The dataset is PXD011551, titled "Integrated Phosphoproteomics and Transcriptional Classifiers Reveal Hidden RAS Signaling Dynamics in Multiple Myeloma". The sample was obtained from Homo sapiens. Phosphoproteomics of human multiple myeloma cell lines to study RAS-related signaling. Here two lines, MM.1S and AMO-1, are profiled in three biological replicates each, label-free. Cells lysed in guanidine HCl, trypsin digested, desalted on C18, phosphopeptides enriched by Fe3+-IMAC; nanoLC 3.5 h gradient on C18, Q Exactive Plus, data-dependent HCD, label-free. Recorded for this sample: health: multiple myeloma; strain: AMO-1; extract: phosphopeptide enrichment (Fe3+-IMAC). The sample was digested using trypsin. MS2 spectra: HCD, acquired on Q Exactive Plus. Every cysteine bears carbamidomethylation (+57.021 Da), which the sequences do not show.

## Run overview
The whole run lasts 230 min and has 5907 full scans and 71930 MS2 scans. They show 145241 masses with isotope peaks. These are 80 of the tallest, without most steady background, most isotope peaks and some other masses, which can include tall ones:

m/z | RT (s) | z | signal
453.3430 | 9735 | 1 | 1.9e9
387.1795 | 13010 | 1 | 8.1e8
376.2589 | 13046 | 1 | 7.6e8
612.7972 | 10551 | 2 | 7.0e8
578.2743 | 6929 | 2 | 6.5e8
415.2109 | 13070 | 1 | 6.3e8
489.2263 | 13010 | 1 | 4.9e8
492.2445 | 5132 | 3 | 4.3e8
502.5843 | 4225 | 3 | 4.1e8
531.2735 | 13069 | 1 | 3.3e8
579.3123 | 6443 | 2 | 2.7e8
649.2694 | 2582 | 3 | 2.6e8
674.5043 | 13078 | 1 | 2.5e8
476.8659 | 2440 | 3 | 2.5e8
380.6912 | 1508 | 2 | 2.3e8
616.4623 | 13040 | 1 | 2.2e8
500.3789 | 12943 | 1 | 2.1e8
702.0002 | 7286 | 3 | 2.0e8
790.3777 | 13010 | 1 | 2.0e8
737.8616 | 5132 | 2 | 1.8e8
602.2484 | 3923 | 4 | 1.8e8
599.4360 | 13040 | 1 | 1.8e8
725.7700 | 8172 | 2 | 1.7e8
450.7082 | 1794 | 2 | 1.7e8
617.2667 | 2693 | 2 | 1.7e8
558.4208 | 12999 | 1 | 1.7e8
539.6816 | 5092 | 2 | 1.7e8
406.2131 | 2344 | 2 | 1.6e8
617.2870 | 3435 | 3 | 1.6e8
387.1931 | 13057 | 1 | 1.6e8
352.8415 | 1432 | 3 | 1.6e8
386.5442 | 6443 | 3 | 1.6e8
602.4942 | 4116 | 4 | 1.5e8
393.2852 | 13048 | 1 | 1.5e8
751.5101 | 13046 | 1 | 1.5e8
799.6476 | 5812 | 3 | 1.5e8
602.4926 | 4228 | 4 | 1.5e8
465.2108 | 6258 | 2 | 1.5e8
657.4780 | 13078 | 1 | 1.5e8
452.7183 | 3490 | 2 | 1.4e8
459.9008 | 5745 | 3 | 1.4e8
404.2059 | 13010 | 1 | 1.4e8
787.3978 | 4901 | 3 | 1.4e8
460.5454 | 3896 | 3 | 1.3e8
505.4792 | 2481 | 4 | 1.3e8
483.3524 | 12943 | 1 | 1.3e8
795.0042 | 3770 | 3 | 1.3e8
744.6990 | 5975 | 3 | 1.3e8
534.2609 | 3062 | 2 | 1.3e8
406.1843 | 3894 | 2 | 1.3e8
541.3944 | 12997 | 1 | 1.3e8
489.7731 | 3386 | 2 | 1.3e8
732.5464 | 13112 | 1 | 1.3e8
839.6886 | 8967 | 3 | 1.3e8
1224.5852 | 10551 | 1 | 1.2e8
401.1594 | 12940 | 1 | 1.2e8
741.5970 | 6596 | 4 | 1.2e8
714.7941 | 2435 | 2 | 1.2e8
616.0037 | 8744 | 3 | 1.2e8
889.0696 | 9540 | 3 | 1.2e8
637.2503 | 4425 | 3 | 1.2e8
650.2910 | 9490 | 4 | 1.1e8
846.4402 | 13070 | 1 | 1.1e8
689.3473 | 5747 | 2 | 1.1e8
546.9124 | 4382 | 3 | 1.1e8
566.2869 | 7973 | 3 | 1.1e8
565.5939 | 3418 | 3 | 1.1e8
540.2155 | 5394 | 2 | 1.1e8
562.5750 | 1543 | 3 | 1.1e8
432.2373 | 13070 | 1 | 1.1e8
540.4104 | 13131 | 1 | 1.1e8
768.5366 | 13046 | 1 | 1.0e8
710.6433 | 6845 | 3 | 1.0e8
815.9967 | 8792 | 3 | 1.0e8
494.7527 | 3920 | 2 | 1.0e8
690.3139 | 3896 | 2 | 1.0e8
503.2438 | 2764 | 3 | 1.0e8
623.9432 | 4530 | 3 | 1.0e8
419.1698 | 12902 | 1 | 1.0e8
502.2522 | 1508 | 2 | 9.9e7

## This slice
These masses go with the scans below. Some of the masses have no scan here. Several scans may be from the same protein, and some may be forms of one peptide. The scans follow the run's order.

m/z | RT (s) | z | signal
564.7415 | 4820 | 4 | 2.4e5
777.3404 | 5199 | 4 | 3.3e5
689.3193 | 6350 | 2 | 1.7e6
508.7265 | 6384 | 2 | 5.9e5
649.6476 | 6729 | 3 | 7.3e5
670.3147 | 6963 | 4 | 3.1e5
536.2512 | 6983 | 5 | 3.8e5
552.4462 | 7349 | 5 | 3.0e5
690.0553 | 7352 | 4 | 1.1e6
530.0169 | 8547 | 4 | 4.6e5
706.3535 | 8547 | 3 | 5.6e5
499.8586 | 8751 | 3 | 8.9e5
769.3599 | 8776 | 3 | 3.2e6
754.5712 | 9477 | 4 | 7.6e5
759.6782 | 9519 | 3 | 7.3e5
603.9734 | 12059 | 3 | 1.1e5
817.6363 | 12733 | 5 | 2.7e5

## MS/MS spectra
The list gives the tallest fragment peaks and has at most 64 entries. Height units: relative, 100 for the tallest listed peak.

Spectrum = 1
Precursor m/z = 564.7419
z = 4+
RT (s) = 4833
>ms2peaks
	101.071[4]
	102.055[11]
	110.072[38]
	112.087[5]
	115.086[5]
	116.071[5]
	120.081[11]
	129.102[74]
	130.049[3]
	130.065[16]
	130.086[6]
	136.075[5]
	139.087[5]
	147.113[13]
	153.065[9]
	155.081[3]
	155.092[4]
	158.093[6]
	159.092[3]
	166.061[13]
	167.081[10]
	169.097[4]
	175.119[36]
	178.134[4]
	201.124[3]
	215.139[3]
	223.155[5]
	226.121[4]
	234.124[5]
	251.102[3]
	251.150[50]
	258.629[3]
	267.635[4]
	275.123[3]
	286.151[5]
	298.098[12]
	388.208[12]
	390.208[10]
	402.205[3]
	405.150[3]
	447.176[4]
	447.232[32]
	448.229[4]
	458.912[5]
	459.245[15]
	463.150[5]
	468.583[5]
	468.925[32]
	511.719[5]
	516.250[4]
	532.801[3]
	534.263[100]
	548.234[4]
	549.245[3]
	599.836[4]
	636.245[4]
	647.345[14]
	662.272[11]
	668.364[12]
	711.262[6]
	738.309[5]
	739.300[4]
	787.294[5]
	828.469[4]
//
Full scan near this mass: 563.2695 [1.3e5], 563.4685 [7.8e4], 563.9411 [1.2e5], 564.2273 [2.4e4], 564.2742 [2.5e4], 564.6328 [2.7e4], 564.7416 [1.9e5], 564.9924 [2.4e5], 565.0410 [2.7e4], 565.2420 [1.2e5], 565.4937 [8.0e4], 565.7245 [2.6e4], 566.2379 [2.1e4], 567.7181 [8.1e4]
Possible sequences:
* LHHCPGNHS[Phospho]WDSTISGSQR [98%]
Fragment matches:
ion	m/z
immonium Q	101.071
immonium H	110.072
immonium R-NH3	112.087
PG internal	155.081
y1-NH3	158.093
immonium W	159.092
y1	175.119
IS internal	201.124
TI internal	215.139
a2	223.155
b2	251.150
y5-H2O++	258.629
y5++	267.635
HH internal	275.123
y2-NH3	286.151
HC internal	298.098
b3	388.208
y3	390.208
y4	447.232
b9-H3PO4++	511.719
y5-H2O	516.250
y5	534.263
b4	548.234
y6	647.345
b11-H3PO4++	662.272
b11++	711.262

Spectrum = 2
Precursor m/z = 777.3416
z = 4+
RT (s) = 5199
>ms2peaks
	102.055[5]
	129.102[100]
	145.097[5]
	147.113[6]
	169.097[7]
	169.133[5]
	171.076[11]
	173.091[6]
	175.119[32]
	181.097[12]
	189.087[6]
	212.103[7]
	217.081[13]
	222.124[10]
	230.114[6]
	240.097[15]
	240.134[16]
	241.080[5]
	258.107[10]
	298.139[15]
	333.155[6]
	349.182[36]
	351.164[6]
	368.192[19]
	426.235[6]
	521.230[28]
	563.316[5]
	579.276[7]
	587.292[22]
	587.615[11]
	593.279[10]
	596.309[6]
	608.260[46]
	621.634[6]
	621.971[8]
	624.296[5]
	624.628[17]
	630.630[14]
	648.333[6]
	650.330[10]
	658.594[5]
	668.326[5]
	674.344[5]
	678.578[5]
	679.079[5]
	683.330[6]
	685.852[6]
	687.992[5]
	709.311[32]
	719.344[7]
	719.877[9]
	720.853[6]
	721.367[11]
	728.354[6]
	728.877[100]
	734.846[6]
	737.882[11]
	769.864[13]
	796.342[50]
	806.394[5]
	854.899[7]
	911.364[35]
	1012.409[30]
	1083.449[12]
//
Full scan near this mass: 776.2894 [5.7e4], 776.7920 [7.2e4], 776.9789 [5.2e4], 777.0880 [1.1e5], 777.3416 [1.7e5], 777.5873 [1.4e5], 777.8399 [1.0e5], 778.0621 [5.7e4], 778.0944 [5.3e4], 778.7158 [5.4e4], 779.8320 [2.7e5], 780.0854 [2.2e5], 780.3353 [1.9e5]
Possible sequences:
* QEKPAEKPAET[Phospho]PVATS[Phospho]PTATDSTSGDSSR picked at isotope +1 [60%]
* QEKPAEKPAET[Phospho]PVAT[Phospho]SPTATDSTSGDSSR picked at isotope +1 [15%]
* QEKPAEKPAETPVAT[Phospho]S[Phospho]PTATDSTSGDSSR picked at isotope +1 [10%]
* anything else [15%]
The doubt is over which residue is modified.
Fragment matches for the first candidate:
ion	m/z
immonium E	102.055
AT-CO internal	145.097
PA internal	169.097
ST-H2O internal	171.076
AT internal	173.091
y1	175.119
ST internal	189.087
TD internal	217.081
a2	230.114
b2-H2O	240.097
b2-NH3	241.080
b2	258.107
PAE internal	298.139
y3	349.182
b3-H2O	368.192
EKPA internal	426.235
y5	521.230
b11-H3PO4++	596.309
y6	608.260
b6	683.330
y7	709.311
b13-NH3++	734.846
b14-H2O++	769.864
y8	796.342
y9	911.364
y10	1012.409
y11	1083.449

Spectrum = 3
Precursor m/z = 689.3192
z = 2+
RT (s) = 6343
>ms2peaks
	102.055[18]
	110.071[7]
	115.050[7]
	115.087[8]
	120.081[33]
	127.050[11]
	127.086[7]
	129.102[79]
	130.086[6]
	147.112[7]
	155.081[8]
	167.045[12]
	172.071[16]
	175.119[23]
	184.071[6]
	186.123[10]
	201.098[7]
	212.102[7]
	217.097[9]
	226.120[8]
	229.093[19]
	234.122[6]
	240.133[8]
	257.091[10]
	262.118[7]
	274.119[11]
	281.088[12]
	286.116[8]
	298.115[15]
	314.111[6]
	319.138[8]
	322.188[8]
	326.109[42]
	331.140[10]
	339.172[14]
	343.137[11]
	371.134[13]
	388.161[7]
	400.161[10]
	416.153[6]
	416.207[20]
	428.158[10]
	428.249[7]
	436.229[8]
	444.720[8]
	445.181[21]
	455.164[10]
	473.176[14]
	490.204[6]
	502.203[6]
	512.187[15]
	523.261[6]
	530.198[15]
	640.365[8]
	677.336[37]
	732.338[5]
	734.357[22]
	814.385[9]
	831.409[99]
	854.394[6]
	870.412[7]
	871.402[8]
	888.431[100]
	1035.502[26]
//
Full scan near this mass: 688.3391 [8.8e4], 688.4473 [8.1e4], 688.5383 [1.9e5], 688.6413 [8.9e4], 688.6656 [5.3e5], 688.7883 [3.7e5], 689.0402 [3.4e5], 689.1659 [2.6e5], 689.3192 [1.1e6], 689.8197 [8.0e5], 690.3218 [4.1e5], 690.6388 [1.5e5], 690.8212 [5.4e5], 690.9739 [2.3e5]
Possible sequences:
* GGGGNFGPGPGSNFR [99%]
Fragment matches:
ion	m/z
b2	115.050
immonium F	120.081
GP-CO internal	127.086
GP internal	155.081
b3	172.071
y1	175.119
a4	201.098
GPG internal	212.102
b4	229.093
NF-CO internal	234.122
NF internal	262.118
GGGN internal	286.116
GNF internal	319.138
y2	322.188
b5-NH3	326.109
b5	343.137
y8++	416.207
y3	436.229
y9++	444.720
b6-NH3	473.176
b6	490.204
y4	523.261
b7-NH3	530.198
y6	677.336
y7	734.357
y8-NH3	814.385
y8	831.409
y9-H2O	870.412
y9-NH3	871.402
y9	888.431
y10	1035.502

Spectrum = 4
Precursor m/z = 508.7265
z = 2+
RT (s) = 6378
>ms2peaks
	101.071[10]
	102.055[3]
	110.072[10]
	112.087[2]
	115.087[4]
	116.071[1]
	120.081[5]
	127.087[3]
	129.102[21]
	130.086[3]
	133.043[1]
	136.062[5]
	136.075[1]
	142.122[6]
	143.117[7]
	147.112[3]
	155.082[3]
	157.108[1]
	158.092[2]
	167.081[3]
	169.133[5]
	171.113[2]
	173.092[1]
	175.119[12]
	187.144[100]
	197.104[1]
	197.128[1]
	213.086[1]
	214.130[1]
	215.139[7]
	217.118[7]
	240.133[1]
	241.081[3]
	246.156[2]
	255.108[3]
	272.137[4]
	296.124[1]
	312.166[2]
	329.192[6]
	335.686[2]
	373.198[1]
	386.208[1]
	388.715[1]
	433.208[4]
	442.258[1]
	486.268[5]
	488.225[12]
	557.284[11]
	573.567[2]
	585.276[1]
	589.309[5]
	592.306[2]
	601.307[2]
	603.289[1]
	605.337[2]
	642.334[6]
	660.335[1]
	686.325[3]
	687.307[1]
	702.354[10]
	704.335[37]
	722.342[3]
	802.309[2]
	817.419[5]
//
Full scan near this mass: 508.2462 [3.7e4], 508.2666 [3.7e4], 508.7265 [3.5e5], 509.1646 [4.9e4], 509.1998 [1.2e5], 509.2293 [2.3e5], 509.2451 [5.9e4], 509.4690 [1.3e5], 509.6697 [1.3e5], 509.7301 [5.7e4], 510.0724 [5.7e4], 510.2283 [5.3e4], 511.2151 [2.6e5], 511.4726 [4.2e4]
Possible sequences:
* TIDRFS[Phospho]PT [99%]
Fragment matches:
ion	m/z
y1-H2O	102.055
immonium R-NH3	112.087
immonium F	120.081
a2	187.144
b2-H2O	197.128
b2	215.139
y2	217.118
DR internal	272.137
y4-H3PO4	433.208
b4	486.268
y5-H3PO4	589.309
b6-H3PO4	702.354
y6-H3PO4	704.335
y6	802.309
y7-H3PO4	817.419

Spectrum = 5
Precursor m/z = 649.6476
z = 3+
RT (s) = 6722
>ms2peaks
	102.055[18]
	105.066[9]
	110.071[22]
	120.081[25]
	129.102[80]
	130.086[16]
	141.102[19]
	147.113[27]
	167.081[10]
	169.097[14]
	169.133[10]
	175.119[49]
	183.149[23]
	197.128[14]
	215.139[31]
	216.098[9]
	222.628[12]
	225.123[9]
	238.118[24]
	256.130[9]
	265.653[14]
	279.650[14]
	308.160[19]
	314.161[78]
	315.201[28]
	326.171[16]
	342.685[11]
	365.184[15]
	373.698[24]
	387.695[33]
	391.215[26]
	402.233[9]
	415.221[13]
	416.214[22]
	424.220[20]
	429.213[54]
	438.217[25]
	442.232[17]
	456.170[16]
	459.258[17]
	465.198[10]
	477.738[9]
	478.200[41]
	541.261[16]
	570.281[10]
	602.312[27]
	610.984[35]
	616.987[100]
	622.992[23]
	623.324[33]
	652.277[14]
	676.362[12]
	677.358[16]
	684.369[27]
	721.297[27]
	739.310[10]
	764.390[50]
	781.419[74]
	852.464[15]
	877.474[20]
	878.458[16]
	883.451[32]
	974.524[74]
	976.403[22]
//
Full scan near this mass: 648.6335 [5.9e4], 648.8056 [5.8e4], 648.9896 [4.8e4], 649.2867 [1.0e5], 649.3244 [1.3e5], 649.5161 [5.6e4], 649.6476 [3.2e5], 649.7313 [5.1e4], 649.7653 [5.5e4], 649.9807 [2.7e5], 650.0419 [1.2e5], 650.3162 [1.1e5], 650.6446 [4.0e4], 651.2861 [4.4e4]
Possible sequences:
* MRRNS[Phospho]FTPLSSSNTIR [90%]
* MRRNSFT[Phospho]PLSSSNTIR [5%]
The doubt is over which residue is modified.
Fragment matches for the first candidate:
ion	m/z
immonium F	120.081
y1	175.119
TI-H2O internal	197.128
TI internal	215.139
NT internal	216.098
b3++	222.628
b4++	279.650
b5-H3PO4++	314.161
y7-H2O++	373.698
b6-H3PO4++	387.695
SNTI internal	416.214
b7-H3PO4++	438.217
FTPL internal	459.258
b7-H2O++	478.200
b4-NH3	541.261
p-H3PO4+++	616.987
y6	677.358
y7	764.390
y8	877.474
y9	974.524

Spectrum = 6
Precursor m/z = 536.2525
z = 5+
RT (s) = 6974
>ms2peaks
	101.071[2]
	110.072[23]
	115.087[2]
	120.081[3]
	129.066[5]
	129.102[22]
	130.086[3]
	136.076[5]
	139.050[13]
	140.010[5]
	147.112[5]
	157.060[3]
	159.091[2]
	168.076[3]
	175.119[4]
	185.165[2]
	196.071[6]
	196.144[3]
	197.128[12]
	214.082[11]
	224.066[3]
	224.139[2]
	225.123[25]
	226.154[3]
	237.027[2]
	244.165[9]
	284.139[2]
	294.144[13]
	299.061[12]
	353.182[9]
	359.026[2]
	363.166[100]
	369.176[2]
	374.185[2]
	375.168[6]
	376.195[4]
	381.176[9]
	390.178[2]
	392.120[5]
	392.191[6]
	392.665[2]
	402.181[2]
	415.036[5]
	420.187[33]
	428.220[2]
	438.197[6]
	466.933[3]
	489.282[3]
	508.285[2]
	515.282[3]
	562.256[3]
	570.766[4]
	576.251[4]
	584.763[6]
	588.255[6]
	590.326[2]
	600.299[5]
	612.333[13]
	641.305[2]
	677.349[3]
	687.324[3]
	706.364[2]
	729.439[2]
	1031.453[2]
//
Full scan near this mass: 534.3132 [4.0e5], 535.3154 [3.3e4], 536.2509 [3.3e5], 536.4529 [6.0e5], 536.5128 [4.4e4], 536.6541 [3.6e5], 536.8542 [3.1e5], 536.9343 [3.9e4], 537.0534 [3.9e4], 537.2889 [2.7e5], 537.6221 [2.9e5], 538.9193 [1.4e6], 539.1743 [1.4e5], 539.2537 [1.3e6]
Possible sequences:
* KQDEYHMVHLVCTSRT[Phospho]PPSSPK [50%]
* KQDEYHMVHLVCTS[Phospho]RTPPSSPK [25%]
* KQDEYHMVHLVCT[Phospho]SRTPPSSPK [15%]
The doubt is over which residue is modified.
Fragment matches for the first candidate:
ion	m/z
immonium Q	101.071
immonium H	110.072
b2-H2O++	120.081
y1-H2O	129.102
y1-NH3	130.086
immonium Y	136.076
y1	147.112
y2-H2O	226.154
y2	244.165
b9+++	390.178
b6-NH3++	392.665
y5	515.282
b9-NH3++	576.251
b9++	584.763
y11-H3PO4++	600.299
y6	612.333
b10++	641.305
y13-H3PO4++	706.364
b8	1031.453

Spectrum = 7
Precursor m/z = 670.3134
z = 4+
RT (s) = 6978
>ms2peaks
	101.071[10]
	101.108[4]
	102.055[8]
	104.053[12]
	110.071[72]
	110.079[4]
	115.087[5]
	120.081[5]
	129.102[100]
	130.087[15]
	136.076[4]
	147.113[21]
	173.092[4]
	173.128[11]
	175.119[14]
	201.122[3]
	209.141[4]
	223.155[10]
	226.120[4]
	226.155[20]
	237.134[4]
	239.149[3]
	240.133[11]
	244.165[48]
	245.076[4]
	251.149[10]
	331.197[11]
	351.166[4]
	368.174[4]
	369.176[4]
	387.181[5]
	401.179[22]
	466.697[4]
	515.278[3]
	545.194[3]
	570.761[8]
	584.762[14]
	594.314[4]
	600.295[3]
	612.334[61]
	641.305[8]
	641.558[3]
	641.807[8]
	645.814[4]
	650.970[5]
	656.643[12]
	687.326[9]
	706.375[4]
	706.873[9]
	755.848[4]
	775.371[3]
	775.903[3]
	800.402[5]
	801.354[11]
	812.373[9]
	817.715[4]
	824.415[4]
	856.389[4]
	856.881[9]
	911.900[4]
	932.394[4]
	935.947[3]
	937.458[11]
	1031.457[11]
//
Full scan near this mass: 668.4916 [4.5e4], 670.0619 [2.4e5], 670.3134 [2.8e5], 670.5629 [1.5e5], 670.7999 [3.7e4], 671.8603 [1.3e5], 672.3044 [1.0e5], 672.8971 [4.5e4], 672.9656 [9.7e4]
Possible sequences:
* KQDEYHMVHLVCTSRT[Phospho]PPSSPK picked at isotope +1 [40%]
* KQDEYHMVHLVCT[Phospho]SRTPPSSPK picked at isotope +1 [40%]
* KQDEYHMVHLVCTS[Phospho]RTPPSSPK picked at isotope +1 [20%]
The doubt is over which residue is modified.
Fragment matches for the first candidate:
ion	m/z
immonium Q	101.071
a1	101.108
immonium E	102.055
immonium M	104.053
immonium H	110.071
b2-H2O++	120.081
y1-H2O	129.102
y1-NH3	130.087
immonium Y	136.076
y1	147.113
VH-CO internal	209.141
HL-CO internal	223.155
y2-H2O	226.155
VH internal	237.134
b2-H2O	239.149
b2-NH3	240.133
y2	244.165
DE internal	245.076
HL internal	251.149
y3	331.197
HMV internal	368.174
PPSS internal	369.176
b6++	401.179
b7++	466.697
y5	515.278
DEYH internal	545.194
b9++	584.762
y11-H3PO4++	600.295
y6	612.334
b10++	641.305
b10++ isotope	641.807
y13-H3PO4++	706.375
y13-H3PO4++ isotope	706.873
b6	801.354
b13-H2O++	812.373
b7	932.394
b8	1031.457

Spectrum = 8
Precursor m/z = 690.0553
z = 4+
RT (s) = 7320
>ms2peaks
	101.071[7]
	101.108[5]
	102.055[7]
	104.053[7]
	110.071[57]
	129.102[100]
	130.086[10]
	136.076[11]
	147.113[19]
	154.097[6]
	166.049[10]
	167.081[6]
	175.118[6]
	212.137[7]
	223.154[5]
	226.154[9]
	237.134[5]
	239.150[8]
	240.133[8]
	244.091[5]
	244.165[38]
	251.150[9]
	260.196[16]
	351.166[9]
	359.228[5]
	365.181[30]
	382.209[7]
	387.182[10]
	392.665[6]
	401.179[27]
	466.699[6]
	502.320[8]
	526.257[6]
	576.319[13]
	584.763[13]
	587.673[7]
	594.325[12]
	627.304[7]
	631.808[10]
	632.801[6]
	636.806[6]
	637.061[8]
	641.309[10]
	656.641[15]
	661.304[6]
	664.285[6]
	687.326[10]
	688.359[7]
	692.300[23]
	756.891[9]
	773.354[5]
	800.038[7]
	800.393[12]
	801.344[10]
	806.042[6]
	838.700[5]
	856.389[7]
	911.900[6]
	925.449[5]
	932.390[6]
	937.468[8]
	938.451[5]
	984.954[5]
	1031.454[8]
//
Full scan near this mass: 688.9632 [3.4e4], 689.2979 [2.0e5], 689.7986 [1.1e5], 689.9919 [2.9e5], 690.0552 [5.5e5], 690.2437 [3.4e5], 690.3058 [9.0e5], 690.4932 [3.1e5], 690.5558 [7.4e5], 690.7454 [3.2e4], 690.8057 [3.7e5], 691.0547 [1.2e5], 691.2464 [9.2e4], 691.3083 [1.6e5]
Possible sequences:
* KQDEYHMVHLVCTSRT[Phospho]PPSS[Phospho]PK [35%]
* KQDEYHMVHLVCTS[Phospho]RTPPSS[Phospho]PK [20%]
* KQDEYHMVHLVCT[Phospho]SRTPPSS[Phospho]PK [10%]
* KQDEYHMVHLVCTSRT[Phospho]PPS[Phospho]SPK [10%]
* anything else [25%]
The doubt is over which residue is modified.
Fragment matches for the first candidate:
ion	m/z
immonium Q	101.071
a1	101.108
immonium E	102.055
immonium M	104.053
immonium H	110.071
y1-H2O	129.102
y1-NH3	130.086
immonium Y	136.076
y1	147.113
HL-CO internal	223.154
y2-H2O	226.154
VH internal	237.134
b2-H2O	239.150
b2-NH3	240.133
QD internal	244.091
y2	244.165
HL internal	251.150
b6-NH3++	392.665
b6++	401.179
b7++	466.699
b9++	584.763
y6-H3PO4	594.325
b10++	641.309
y6	692.300
a6	773.354
b6	801.344
b7	932.390
b8	1031.454

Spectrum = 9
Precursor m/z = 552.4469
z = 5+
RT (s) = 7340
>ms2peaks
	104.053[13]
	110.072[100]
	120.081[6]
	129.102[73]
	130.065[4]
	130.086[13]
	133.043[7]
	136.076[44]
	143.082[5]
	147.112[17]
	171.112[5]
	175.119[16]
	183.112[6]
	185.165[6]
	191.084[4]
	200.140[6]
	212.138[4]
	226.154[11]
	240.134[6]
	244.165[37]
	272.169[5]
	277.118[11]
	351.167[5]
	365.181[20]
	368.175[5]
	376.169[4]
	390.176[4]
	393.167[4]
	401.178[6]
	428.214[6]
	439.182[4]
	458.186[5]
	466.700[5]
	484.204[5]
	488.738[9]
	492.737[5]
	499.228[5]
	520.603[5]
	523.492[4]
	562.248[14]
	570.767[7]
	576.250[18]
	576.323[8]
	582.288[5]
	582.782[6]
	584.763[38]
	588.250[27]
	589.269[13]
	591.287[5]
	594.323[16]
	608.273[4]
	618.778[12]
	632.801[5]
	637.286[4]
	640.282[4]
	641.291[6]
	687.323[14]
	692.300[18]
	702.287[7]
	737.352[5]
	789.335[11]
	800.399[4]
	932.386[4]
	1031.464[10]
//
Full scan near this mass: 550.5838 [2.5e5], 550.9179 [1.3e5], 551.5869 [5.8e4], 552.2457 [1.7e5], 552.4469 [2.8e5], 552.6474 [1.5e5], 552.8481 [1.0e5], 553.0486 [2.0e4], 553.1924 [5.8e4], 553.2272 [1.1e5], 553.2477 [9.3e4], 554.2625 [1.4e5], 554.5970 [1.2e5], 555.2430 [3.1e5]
Possible sequences:
* KQDEYHMVHLVCTSRT[Phospho]PPSS[Phospho]PK picked at isotope +1 [25%]
* KQDEYHMVHLVCTS[Phospho]RTPPSS[Phospho]PK picked at isotope +1 [25%]
* KQDEYHMVHLVCT[Phospho]SRTPPSS[Phospho]PK picked at isotope +1 [15%]
* KQDEYHMVHLVCTSRT[Phospho]PPS[Phospho]SPK picked at isotope +1 [10%]
* anything else [25%]
The doubt is over which residue is modified.
Fragment matches for the first candidate:
ion	m/z
immonium M	104.053
immonium H	110.072
b2-H2O++	120.081
y1-H2O	129.102
y1-NH3	130.086
immonium C(cam)	133.043
immonium Y	136.076
y1	147.112
y2-H2O	226.154
b2-NH3	240.134
y2	244.165
HMV internal	368.175
b9+++	390.176
b6++	401.178
b7-NH3++	458.186
b7++	466.700
b4-NH3	484.204
y14+++	576.250
b9++	584.763
y6-H3PO4	594.323
y11-H3PO4++	640.282
y6	692.300
b7	932.386
b8	1031.464

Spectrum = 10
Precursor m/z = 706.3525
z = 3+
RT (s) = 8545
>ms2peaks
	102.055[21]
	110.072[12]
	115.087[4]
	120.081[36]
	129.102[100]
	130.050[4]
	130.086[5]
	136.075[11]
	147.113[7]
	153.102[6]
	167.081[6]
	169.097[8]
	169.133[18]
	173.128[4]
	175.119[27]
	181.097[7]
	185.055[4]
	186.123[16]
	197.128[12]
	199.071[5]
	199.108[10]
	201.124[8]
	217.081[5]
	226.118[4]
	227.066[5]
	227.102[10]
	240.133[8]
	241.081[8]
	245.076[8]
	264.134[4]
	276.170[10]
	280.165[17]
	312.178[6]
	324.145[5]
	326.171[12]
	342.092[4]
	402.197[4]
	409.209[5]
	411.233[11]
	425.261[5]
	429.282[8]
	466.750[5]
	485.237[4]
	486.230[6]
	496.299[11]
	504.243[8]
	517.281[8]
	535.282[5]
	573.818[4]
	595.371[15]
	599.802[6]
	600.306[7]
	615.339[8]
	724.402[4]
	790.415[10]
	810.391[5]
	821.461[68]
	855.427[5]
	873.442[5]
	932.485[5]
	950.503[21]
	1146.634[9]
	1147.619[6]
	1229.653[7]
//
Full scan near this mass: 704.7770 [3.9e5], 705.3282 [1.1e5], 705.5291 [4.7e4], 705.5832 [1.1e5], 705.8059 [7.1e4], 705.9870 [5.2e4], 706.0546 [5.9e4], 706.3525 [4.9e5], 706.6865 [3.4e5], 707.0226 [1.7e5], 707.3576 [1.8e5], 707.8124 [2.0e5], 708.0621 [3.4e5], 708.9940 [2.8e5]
Possible sequences:
* [Acetyl]-AFKDTGKT[Phospho]PVEPEVAIHR [99%]
Fragment matches:
ion	m/z
immonium E	102.055
immonium H	110.072
immonium F	120.081
PV-CO internal	169.133
y1	175.119
GK internal	186.123
PV internal	197.128
DT-H2O internal	199.071
EP-CO internal	199.108
DT internal	217.081
EP internal	227.102
FK internal	276.170
y2	312.178
PVE internal	326.171
KDTG internal	402.197
y7++	411.233
y3	425.261
y8-H2O++	466.750
b4-H2O	486.230
y4	496.299
b4	504.243
b10-H3PO4++	535.282
y10++	573.818
y5	595.371
b11-H3PO4++	599.802
b11-H3PO4++ isotope	600.306
y11-H3PO4++	615.339
y6	724.402
b7	790.415
y7	821.461
b8-H3PO4	873.442
y8-H2O	932.485
y8	950.503
y10	1146.634
y11-H3PO4	1229.653

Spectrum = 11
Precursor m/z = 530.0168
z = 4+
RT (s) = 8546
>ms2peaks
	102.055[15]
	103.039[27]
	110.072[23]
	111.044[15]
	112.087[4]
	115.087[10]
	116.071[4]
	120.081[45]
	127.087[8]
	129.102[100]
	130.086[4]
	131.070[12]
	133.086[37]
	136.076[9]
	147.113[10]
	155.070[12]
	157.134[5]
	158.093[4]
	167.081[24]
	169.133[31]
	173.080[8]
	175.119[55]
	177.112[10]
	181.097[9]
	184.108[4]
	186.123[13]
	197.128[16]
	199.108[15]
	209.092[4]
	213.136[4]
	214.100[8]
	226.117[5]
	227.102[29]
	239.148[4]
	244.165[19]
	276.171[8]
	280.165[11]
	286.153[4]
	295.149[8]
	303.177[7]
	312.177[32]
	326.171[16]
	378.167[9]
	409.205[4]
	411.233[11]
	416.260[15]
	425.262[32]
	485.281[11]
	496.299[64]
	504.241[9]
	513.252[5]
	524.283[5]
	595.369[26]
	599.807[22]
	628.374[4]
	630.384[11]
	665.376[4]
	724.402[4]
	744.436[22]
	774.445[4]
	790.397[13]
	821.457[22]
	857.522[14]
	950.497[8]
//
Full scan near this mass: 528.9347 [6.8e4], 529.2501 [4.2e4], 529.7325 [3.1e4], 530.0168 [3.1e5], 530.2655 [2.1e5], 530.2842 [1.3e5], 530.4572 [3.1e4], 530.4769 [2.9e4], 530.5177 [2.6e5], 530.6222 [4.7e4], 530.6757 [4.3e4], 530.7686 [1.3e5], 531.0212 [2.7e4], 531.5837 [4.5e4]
Same neutral mass as scan 10, in a different charge state and at about the same time. The peaks in common include that scan's y2, y3, y4, y5, y6, y7, y7++ and y8.
Possible sequences:
* [Acetyl]-AFKDTGKT[Phospho]PVEPEVAIHR [90%]
* [Acetyl]-AFKDT[Phospho]GKTPVEPEVAIHR [10%]
The doubt is over which residue is modified.
Fragment matches for the first candidate:
ion	m/z
immonium E	102.055
immonium H	110.072
immonium R-NH3	112.087
immonium F	120.081
y1-NH3	158.093
y1	175.119
y3++	213.136
y2-NH3	295.149
y2	312.177
PVE internal	326.171
y7++	411.233
y3	425.262
y4	496.299
b4	504.241
y5	595.369
b11-H3PO4++	599.807
y6	724.402
b7	790.397
y7	821.457
y8	950.497

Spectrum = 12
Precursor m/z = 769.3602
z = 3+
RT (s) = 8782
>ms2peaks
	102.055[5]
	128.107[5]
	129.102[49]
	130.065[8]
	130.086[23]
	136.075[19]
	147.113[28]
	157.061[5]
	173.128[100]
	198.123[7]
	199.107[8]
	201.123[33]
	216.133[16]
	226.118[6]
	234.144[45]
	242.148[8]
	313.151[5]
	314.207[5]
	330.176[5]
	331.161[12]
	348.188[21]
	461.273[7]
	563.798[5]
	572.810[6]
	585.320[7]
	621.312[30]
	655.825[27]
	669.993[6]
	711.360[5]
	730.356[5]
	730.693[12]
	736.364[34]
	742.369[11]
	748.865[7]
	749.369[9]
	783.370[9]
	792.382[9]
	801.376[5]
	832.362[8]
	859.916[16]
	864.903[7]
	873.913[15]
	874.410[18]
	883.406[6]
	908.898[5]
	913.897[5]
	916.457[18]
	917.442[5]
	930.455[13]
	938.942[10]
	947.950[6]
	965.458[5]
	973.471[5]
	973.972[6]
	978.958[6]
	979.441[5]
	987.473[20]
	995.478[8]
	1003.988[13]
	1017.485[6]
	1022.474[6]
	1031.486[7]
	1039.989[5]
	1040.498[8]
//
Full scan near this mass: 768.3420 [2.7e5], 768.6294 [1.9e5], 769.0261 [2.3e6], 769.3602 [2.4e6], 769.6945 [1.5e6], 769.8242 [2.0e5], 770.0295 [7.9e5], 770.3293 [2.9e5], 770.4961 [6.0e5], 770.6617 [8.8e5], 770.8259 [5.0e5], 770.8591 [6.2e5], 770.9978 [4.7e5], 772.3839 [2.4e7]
Possible sequences:
* SILQEENRRDS[Phospho]WSYINSK picked at isotope +1 [99%]
Fragment matches:
ion	m/z
immonium E	102.055
y1-H2O	129.102
y1-NH3	130.086
immonium Y	136.075
y1	147.113
a2	173.128
b2	201.123
y2-H2O	216.133
y2	234.144
LQ internal	242.148
b3	314.207
y3-H2O	330.176
y3-NH3	331.161
y3	348.188
y4	461.273
b9++	563.798
b10++	621.312
b11-H3PO4++	655.825
y6	711.360
p-H3PO4+++	736.364
b12-H3PO4++	748.865
b12-H3PO4++ isotope	749.369
b13-H3PO4++	792.382
b13-H2O++	832.362
b14-H3PO4++	873.913
b14-H3PO4++ isotope	874.410
y14-H3PO4++	883.406
b14-H2O++	913.897
b15-H3PO4++	930.455
b15++	979.441
b16-H3PO4++	987.473
y16-H3PO4++	1003.988

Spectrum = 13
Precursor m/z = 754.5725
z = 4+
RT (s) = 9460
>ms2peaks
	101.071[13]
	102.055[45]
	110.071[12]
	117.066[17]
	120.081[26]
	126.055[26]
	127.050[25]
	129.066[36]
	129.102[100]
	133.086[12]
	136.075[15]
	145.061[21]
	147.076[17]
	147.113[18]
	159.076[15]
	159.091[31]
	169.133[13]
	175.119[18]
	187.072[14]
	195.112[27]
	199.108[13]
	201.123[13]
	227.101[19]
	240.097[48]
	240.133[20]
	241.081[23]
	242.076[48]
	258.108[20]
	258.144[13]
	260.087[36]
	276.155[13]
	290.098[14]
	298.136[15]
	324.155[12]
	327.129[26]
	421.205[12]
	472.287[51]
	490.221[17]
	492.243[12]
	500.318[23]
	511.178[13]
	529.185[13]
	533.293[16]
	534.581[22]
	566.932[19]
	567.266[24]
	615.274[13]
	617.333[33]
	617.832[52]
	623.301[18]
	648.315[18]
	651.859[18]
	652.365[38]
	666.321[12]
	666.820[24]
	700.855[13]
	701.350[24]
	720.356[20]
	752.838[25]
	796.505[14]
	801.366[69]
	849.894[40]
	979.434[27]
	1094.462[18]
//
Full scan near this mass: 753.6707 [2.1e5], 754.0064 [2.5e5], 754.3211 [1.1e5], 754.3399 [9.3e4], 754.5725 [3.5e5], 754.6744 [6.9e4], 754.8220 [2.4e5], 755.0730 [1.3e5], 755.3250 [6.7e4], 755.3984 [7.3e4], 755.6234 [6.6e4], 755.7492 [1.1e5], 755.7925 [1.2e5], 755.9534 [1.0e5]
Possible sequences:
* GSDASWKNDQEPPPEALDFS[Phospho]DDEKEK picked at isotope +1 [85%]
* anything else [15%]
Fragment matches:
ion	m/z
immonium Q	101.071
immonium E	102.055
a2	117.066
immonium F	120.081
b2-H2O	127.050
y1-H2O	129.102
b2	145.061
y1	147.113
immonium W	159.091
b3-H2O	242.076
y2-H2O	258.144
b3	260.087
y2	276.155
EPP internal	324.155
EPPP internal	421.205
y8-H3PO4++	490.221
PPPEA internal	492.243
y4	533.293
PPEALD internal	623.301
y5	648.315
y13-H3PO4++	752.838
y14-H3PO4++	801.366
y15-H3PO4++	849.894
y8-H3PO4	979.434
y9-H3PO4	1094.462

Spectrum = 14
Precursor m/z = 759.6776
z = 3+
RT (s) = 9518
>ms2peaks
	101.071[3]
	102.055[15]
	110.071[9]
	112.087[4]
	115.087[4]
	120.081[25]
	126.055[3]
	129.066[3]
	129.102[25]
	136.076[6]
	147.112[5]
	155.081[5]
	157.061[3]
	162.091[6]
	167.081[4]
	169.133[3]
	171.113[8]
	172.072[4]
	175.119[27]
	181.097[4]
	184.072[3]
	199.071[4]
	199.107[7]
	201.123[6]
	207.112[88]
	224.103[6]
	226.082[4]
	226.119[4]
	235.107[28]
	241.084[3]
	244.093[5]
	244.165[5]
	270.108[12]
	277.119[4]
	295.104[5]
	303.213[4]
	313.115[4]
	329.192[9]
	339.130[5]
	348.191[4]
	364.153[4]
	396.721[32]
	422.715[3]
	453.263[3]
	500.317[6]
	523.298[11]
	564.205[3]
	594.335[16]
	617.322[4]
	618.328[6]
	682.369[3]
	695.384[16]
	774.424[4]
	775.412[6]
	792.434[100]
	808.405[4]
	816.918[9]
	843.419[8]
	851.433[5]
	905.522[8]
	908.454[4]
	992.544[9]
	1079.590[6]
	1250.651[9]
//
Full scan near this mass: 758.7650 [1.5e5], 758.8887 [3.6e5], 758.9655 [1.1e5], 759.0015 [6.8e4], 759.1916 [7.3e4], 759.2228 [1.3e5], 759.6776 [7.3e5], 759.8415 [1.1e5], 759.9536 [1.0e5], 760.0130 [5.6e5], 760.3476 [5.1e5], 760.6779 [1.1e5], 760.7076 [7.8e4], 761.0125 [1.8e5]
Possible sequences:
* SFENS[Phospho]PGDLGNSSLPTAGYKR [99%]
Fragment matches:
ion	m/z
AG-CO internal	101.071
immonium E	102.055
immonium R-NH3	112.087
immonium F	120.081
AG internal	129.066
immonium Y	136.076
PG internal	155.081
LG internal	171.113
GN internal	172.072
y1	175.119
PT-H2O internal	181.097
PT internal	199.107
SL internal	201.123
a2	207.112
EN-H2O internal	226.082
b2	235.107
EN internal	244.093
PGD internal	270.108
FE internal	277.119
y2	303.213
y6++	348.191
b3	364.153
y7++	396.721
y8++	453.263
y4	523.298
y5	594.335
PTAGYK internal	618.328
y13++	682.369
y6	695.384
y7-H2O	774.424
y7-NH3	775.412
y7	792.434
y16-NH3++	808.405
y16++	816.918
y17-H3PO4++	851.433
y8	905.522
y18-H3PO4++	908.454
y9	992.544
y10	1079.590
y12	1250.651

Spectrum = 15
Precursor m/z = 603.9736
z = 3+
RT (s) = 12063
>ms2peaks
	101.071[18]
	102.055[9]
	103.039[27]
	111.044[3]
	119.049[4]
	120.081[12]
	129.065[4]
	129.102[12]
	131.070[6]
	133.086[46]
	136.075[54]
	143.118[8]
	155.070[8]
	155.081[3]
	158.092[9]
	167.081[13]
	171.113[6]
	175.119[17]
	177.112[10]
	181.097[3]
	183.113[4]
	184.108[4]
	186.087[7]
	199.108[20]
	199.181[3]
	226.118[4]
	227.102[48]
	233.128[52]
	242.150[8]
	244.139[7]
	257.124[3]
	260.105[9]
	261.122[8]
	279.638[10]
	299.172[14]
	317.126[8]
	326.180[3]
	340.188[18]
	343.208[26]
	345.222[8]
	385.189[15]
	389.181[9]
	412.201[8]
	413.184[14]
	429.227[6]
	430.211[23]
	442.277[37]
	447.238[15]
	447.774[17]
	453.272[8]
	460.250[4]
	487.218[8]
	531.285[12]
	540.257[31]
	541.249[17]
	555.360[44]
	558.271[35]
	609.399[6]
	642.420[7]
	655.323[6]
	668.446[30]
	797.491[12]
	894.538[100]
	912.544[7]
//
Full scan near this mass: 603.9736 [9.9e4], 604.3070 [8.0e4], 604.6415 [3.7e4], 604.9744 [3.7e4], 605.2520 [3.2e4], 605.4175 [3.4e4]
Possible sequences:
* QMGLQPYPEILVVS[Phospho]R [99%]
Fragment matches:
ion	m/z
a1	101.071
immonium E	102.055
immonium Y	136.075
GL-CO internal	143.118
y1-NH3	158.092
GL internal	171.113
y1	175.119
PE-CO internal	199.108
QP internal	226.118
PE internal	227.102
PY-CO internal	233.128
LQ internal	242.150
y2-H3PO4	244.139
b2	260.105
PY internal	261.122
GLQ internal	299.172
b3	317.126
PEI internal	340.188
y3-H3PO4	343.208
QPY internal	389.181
b4-H2O	412.201
b4-NH3	413.184
b4	430.211
y4-H3PO4	442.277
y8-H3PO4++	447.774
PEIL internal	453.272
PYPE internal	487.218
y4	540.257
b5-NH3	541.249
y5-H3PO4	555.360
b5	558.271
b6	655.323
y6-H3PO4	668.446
y7-H3PO4	797.491
y8-H3PO4	894.538

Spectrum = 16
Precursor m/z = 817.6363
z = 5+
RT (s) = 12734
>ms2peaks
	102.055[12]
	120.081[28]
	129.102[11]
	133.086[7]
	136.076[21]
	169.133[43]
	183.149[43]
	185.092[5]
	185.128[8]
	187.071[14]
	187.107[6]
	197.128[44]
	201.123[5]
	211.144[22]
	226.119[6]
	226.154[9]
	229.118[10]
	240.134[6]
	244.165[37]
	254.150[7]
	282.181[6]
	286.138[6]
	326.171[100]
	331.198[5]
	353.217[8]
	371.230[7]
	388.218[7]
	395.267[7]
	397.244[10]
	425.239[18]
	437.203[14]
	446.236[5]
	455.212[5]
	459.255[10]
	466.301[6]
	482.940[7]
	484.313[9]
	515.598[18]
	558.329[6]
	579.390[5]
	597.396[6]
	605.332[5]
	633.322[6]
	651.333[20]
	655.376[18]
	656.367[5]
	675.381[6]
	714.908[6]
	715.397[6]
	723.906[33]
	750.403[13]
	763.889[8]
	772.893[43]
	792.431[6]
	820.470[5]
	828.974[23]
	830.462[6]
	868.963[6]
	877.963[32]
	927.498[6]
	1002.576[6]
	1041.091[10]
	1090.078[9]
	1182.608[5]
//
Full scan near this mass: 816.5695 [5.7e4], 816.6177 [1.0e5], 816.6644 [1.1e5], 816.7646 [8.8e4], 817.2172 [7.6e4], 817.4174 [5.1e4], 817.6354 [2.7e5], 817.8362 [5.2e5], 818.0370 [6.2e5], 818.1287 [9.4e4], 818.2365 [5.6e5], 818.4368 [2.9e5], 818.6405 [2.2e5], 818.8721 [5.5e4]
Possible sequences:
* LASVLLYSDYGIGEVPVEPLDVPLPSTIRPAS[Phospho]PVAGSPK [65%]
* LASVLLYSDYGIGEVPVEPLDVPLPS[Phospho]TIRPASPVAGSPK [15%]
* LASVLLYSDYGIGEVPVEPLDVPLPST[Phospho]IRPASPVAGSPK [10%]
The doubt is over which residue is modified.
Fragment matches for the first candidate:
ion	m/z
immonium E	102.055
y1-H2O	129.102
immonium Y	136.076
VP-CO internal	169.133
PL-CO internal	183.149
PS internal	185.092
b2	185.128
GE internal	187.071
SV internal	187.107
VP internal	197.128
EV-CO internal	201.123
PL internal	211.144
y2-H2O	226.154
EV internal	229.118
y2	244.165
b3-H2O	254.150
GEV internal	286.138
EVP internal	326.171
y3	331.198
b4-H2O	353.217
b4	371.230
y4	388.218
EVPV internal	425.239
EPLD internal	455.212
y5	459.255
b5-H2O	466.301
b5	484.313
y15+++	515.598
y6	558.329
b6-H2O	579.390
b6	597.396
PVEPLD internal	651.333
y7	655.376
y14-H3PO4++	675.381
y15-H3PO4++	723.906
y15-H2O++	763.889
y15++	772.893
y17-H3PO4++	828.974
y17-H2O++	868.963
y17++	877.963
y18++	927.498
y21-H3PO4++	1041.091
y21++	1090.078
b11	1182.608

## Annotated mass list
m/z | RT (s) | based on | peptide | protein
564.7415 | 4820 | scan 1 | LHHCPGNHS[Phospho]WDSTISGSQR | RIPK2
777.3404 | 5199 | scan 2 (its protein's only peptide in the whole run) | QEKPAEKPAET[Phospho]PVATS[Phospho]PTATDSTSGDSSR picked at isotope +1 (uncertain) | RAD23B, if the peptide is right (rests on one peptide)
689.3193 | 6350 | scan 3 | GGGGNFGPGPGSNFR | HNRNPA2B1
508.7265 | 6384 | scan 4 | TIDRFS[Phospho]PT | HIC1
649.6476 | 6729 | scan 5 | MRRNS[Phospho]FTPLSSSNTIR (site uncertain) | PFKFB2
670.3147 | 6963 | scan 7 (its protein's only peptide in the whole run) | KQDEYHMVHLVCTSRT[Phospho]PPSSPK picked at isotope +1 (site uncertain) | HERPUD2 (rests on one peptide)
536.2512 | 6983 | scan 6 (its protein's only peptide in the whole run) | KQDEYHMVHLVCTSRT[Phospho]PPSSPK (site uncertain) | HERPUD2 (rests on one peptide)
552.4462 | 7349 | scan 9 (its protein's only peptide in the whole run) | KQDEYHMVHLVCTSRT[Phospho]PPSS[Phospho]PK picked at isotope +1 (only a guess) | HERPUD2, if the peptide is right (rests on one peptide)
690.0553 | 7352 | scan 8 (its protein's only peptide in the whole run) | KQDEYHMVHLVCTSRT[Phospho]PPSS[Phospho]PK (only a guess) | HERPUD2, if the peptide is right (rests on one peptide)
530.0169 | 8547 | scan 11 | [Acetyl]-AFKDTGKT[Phospho]PVEPEVAIHR (site uncertain) | RPS20
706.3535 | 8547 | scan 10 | [Acetyl]-AFKDTGKT[Phospho]PVEPEVAIHR | RPS20
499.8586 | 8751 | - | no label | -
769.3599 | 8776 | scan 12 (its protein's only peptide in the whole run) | SILQEENRRDS[Phospho]WSYINSK picked at isotope +1 | ITGA4 (rests on one peptide)
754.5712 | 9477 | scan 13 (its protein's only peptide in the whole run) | GSDASWKNDQEPPPEALDFS[Phospho]DDEKEK picked at isotope +1 | NAF1 (rests on one peptide)
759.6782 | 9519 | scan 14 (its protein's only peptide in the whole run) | SFENS[Phospho]PGDLGNSSLPTAGYKR | MLLT10 (rests on one peptide)
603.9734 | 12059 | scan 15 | QMGLQPYPEILVVS[Phospho]R | RIPK2
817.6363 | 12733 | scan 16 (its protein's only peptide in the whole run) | LASVLLYSDYGIGEVPVEPLDVPLPSTIRPAS[Phospho]PVAGSPK (site uncertain) | COASY (rests on one peptide)

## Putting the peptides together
- Scans 1 and 15: 2 peptides of Receptor-interacting serine/threonine-protein kinase 2 (RIPK2, O43353). These scans cover residues 385-403 and 514-528 of its 540 residues.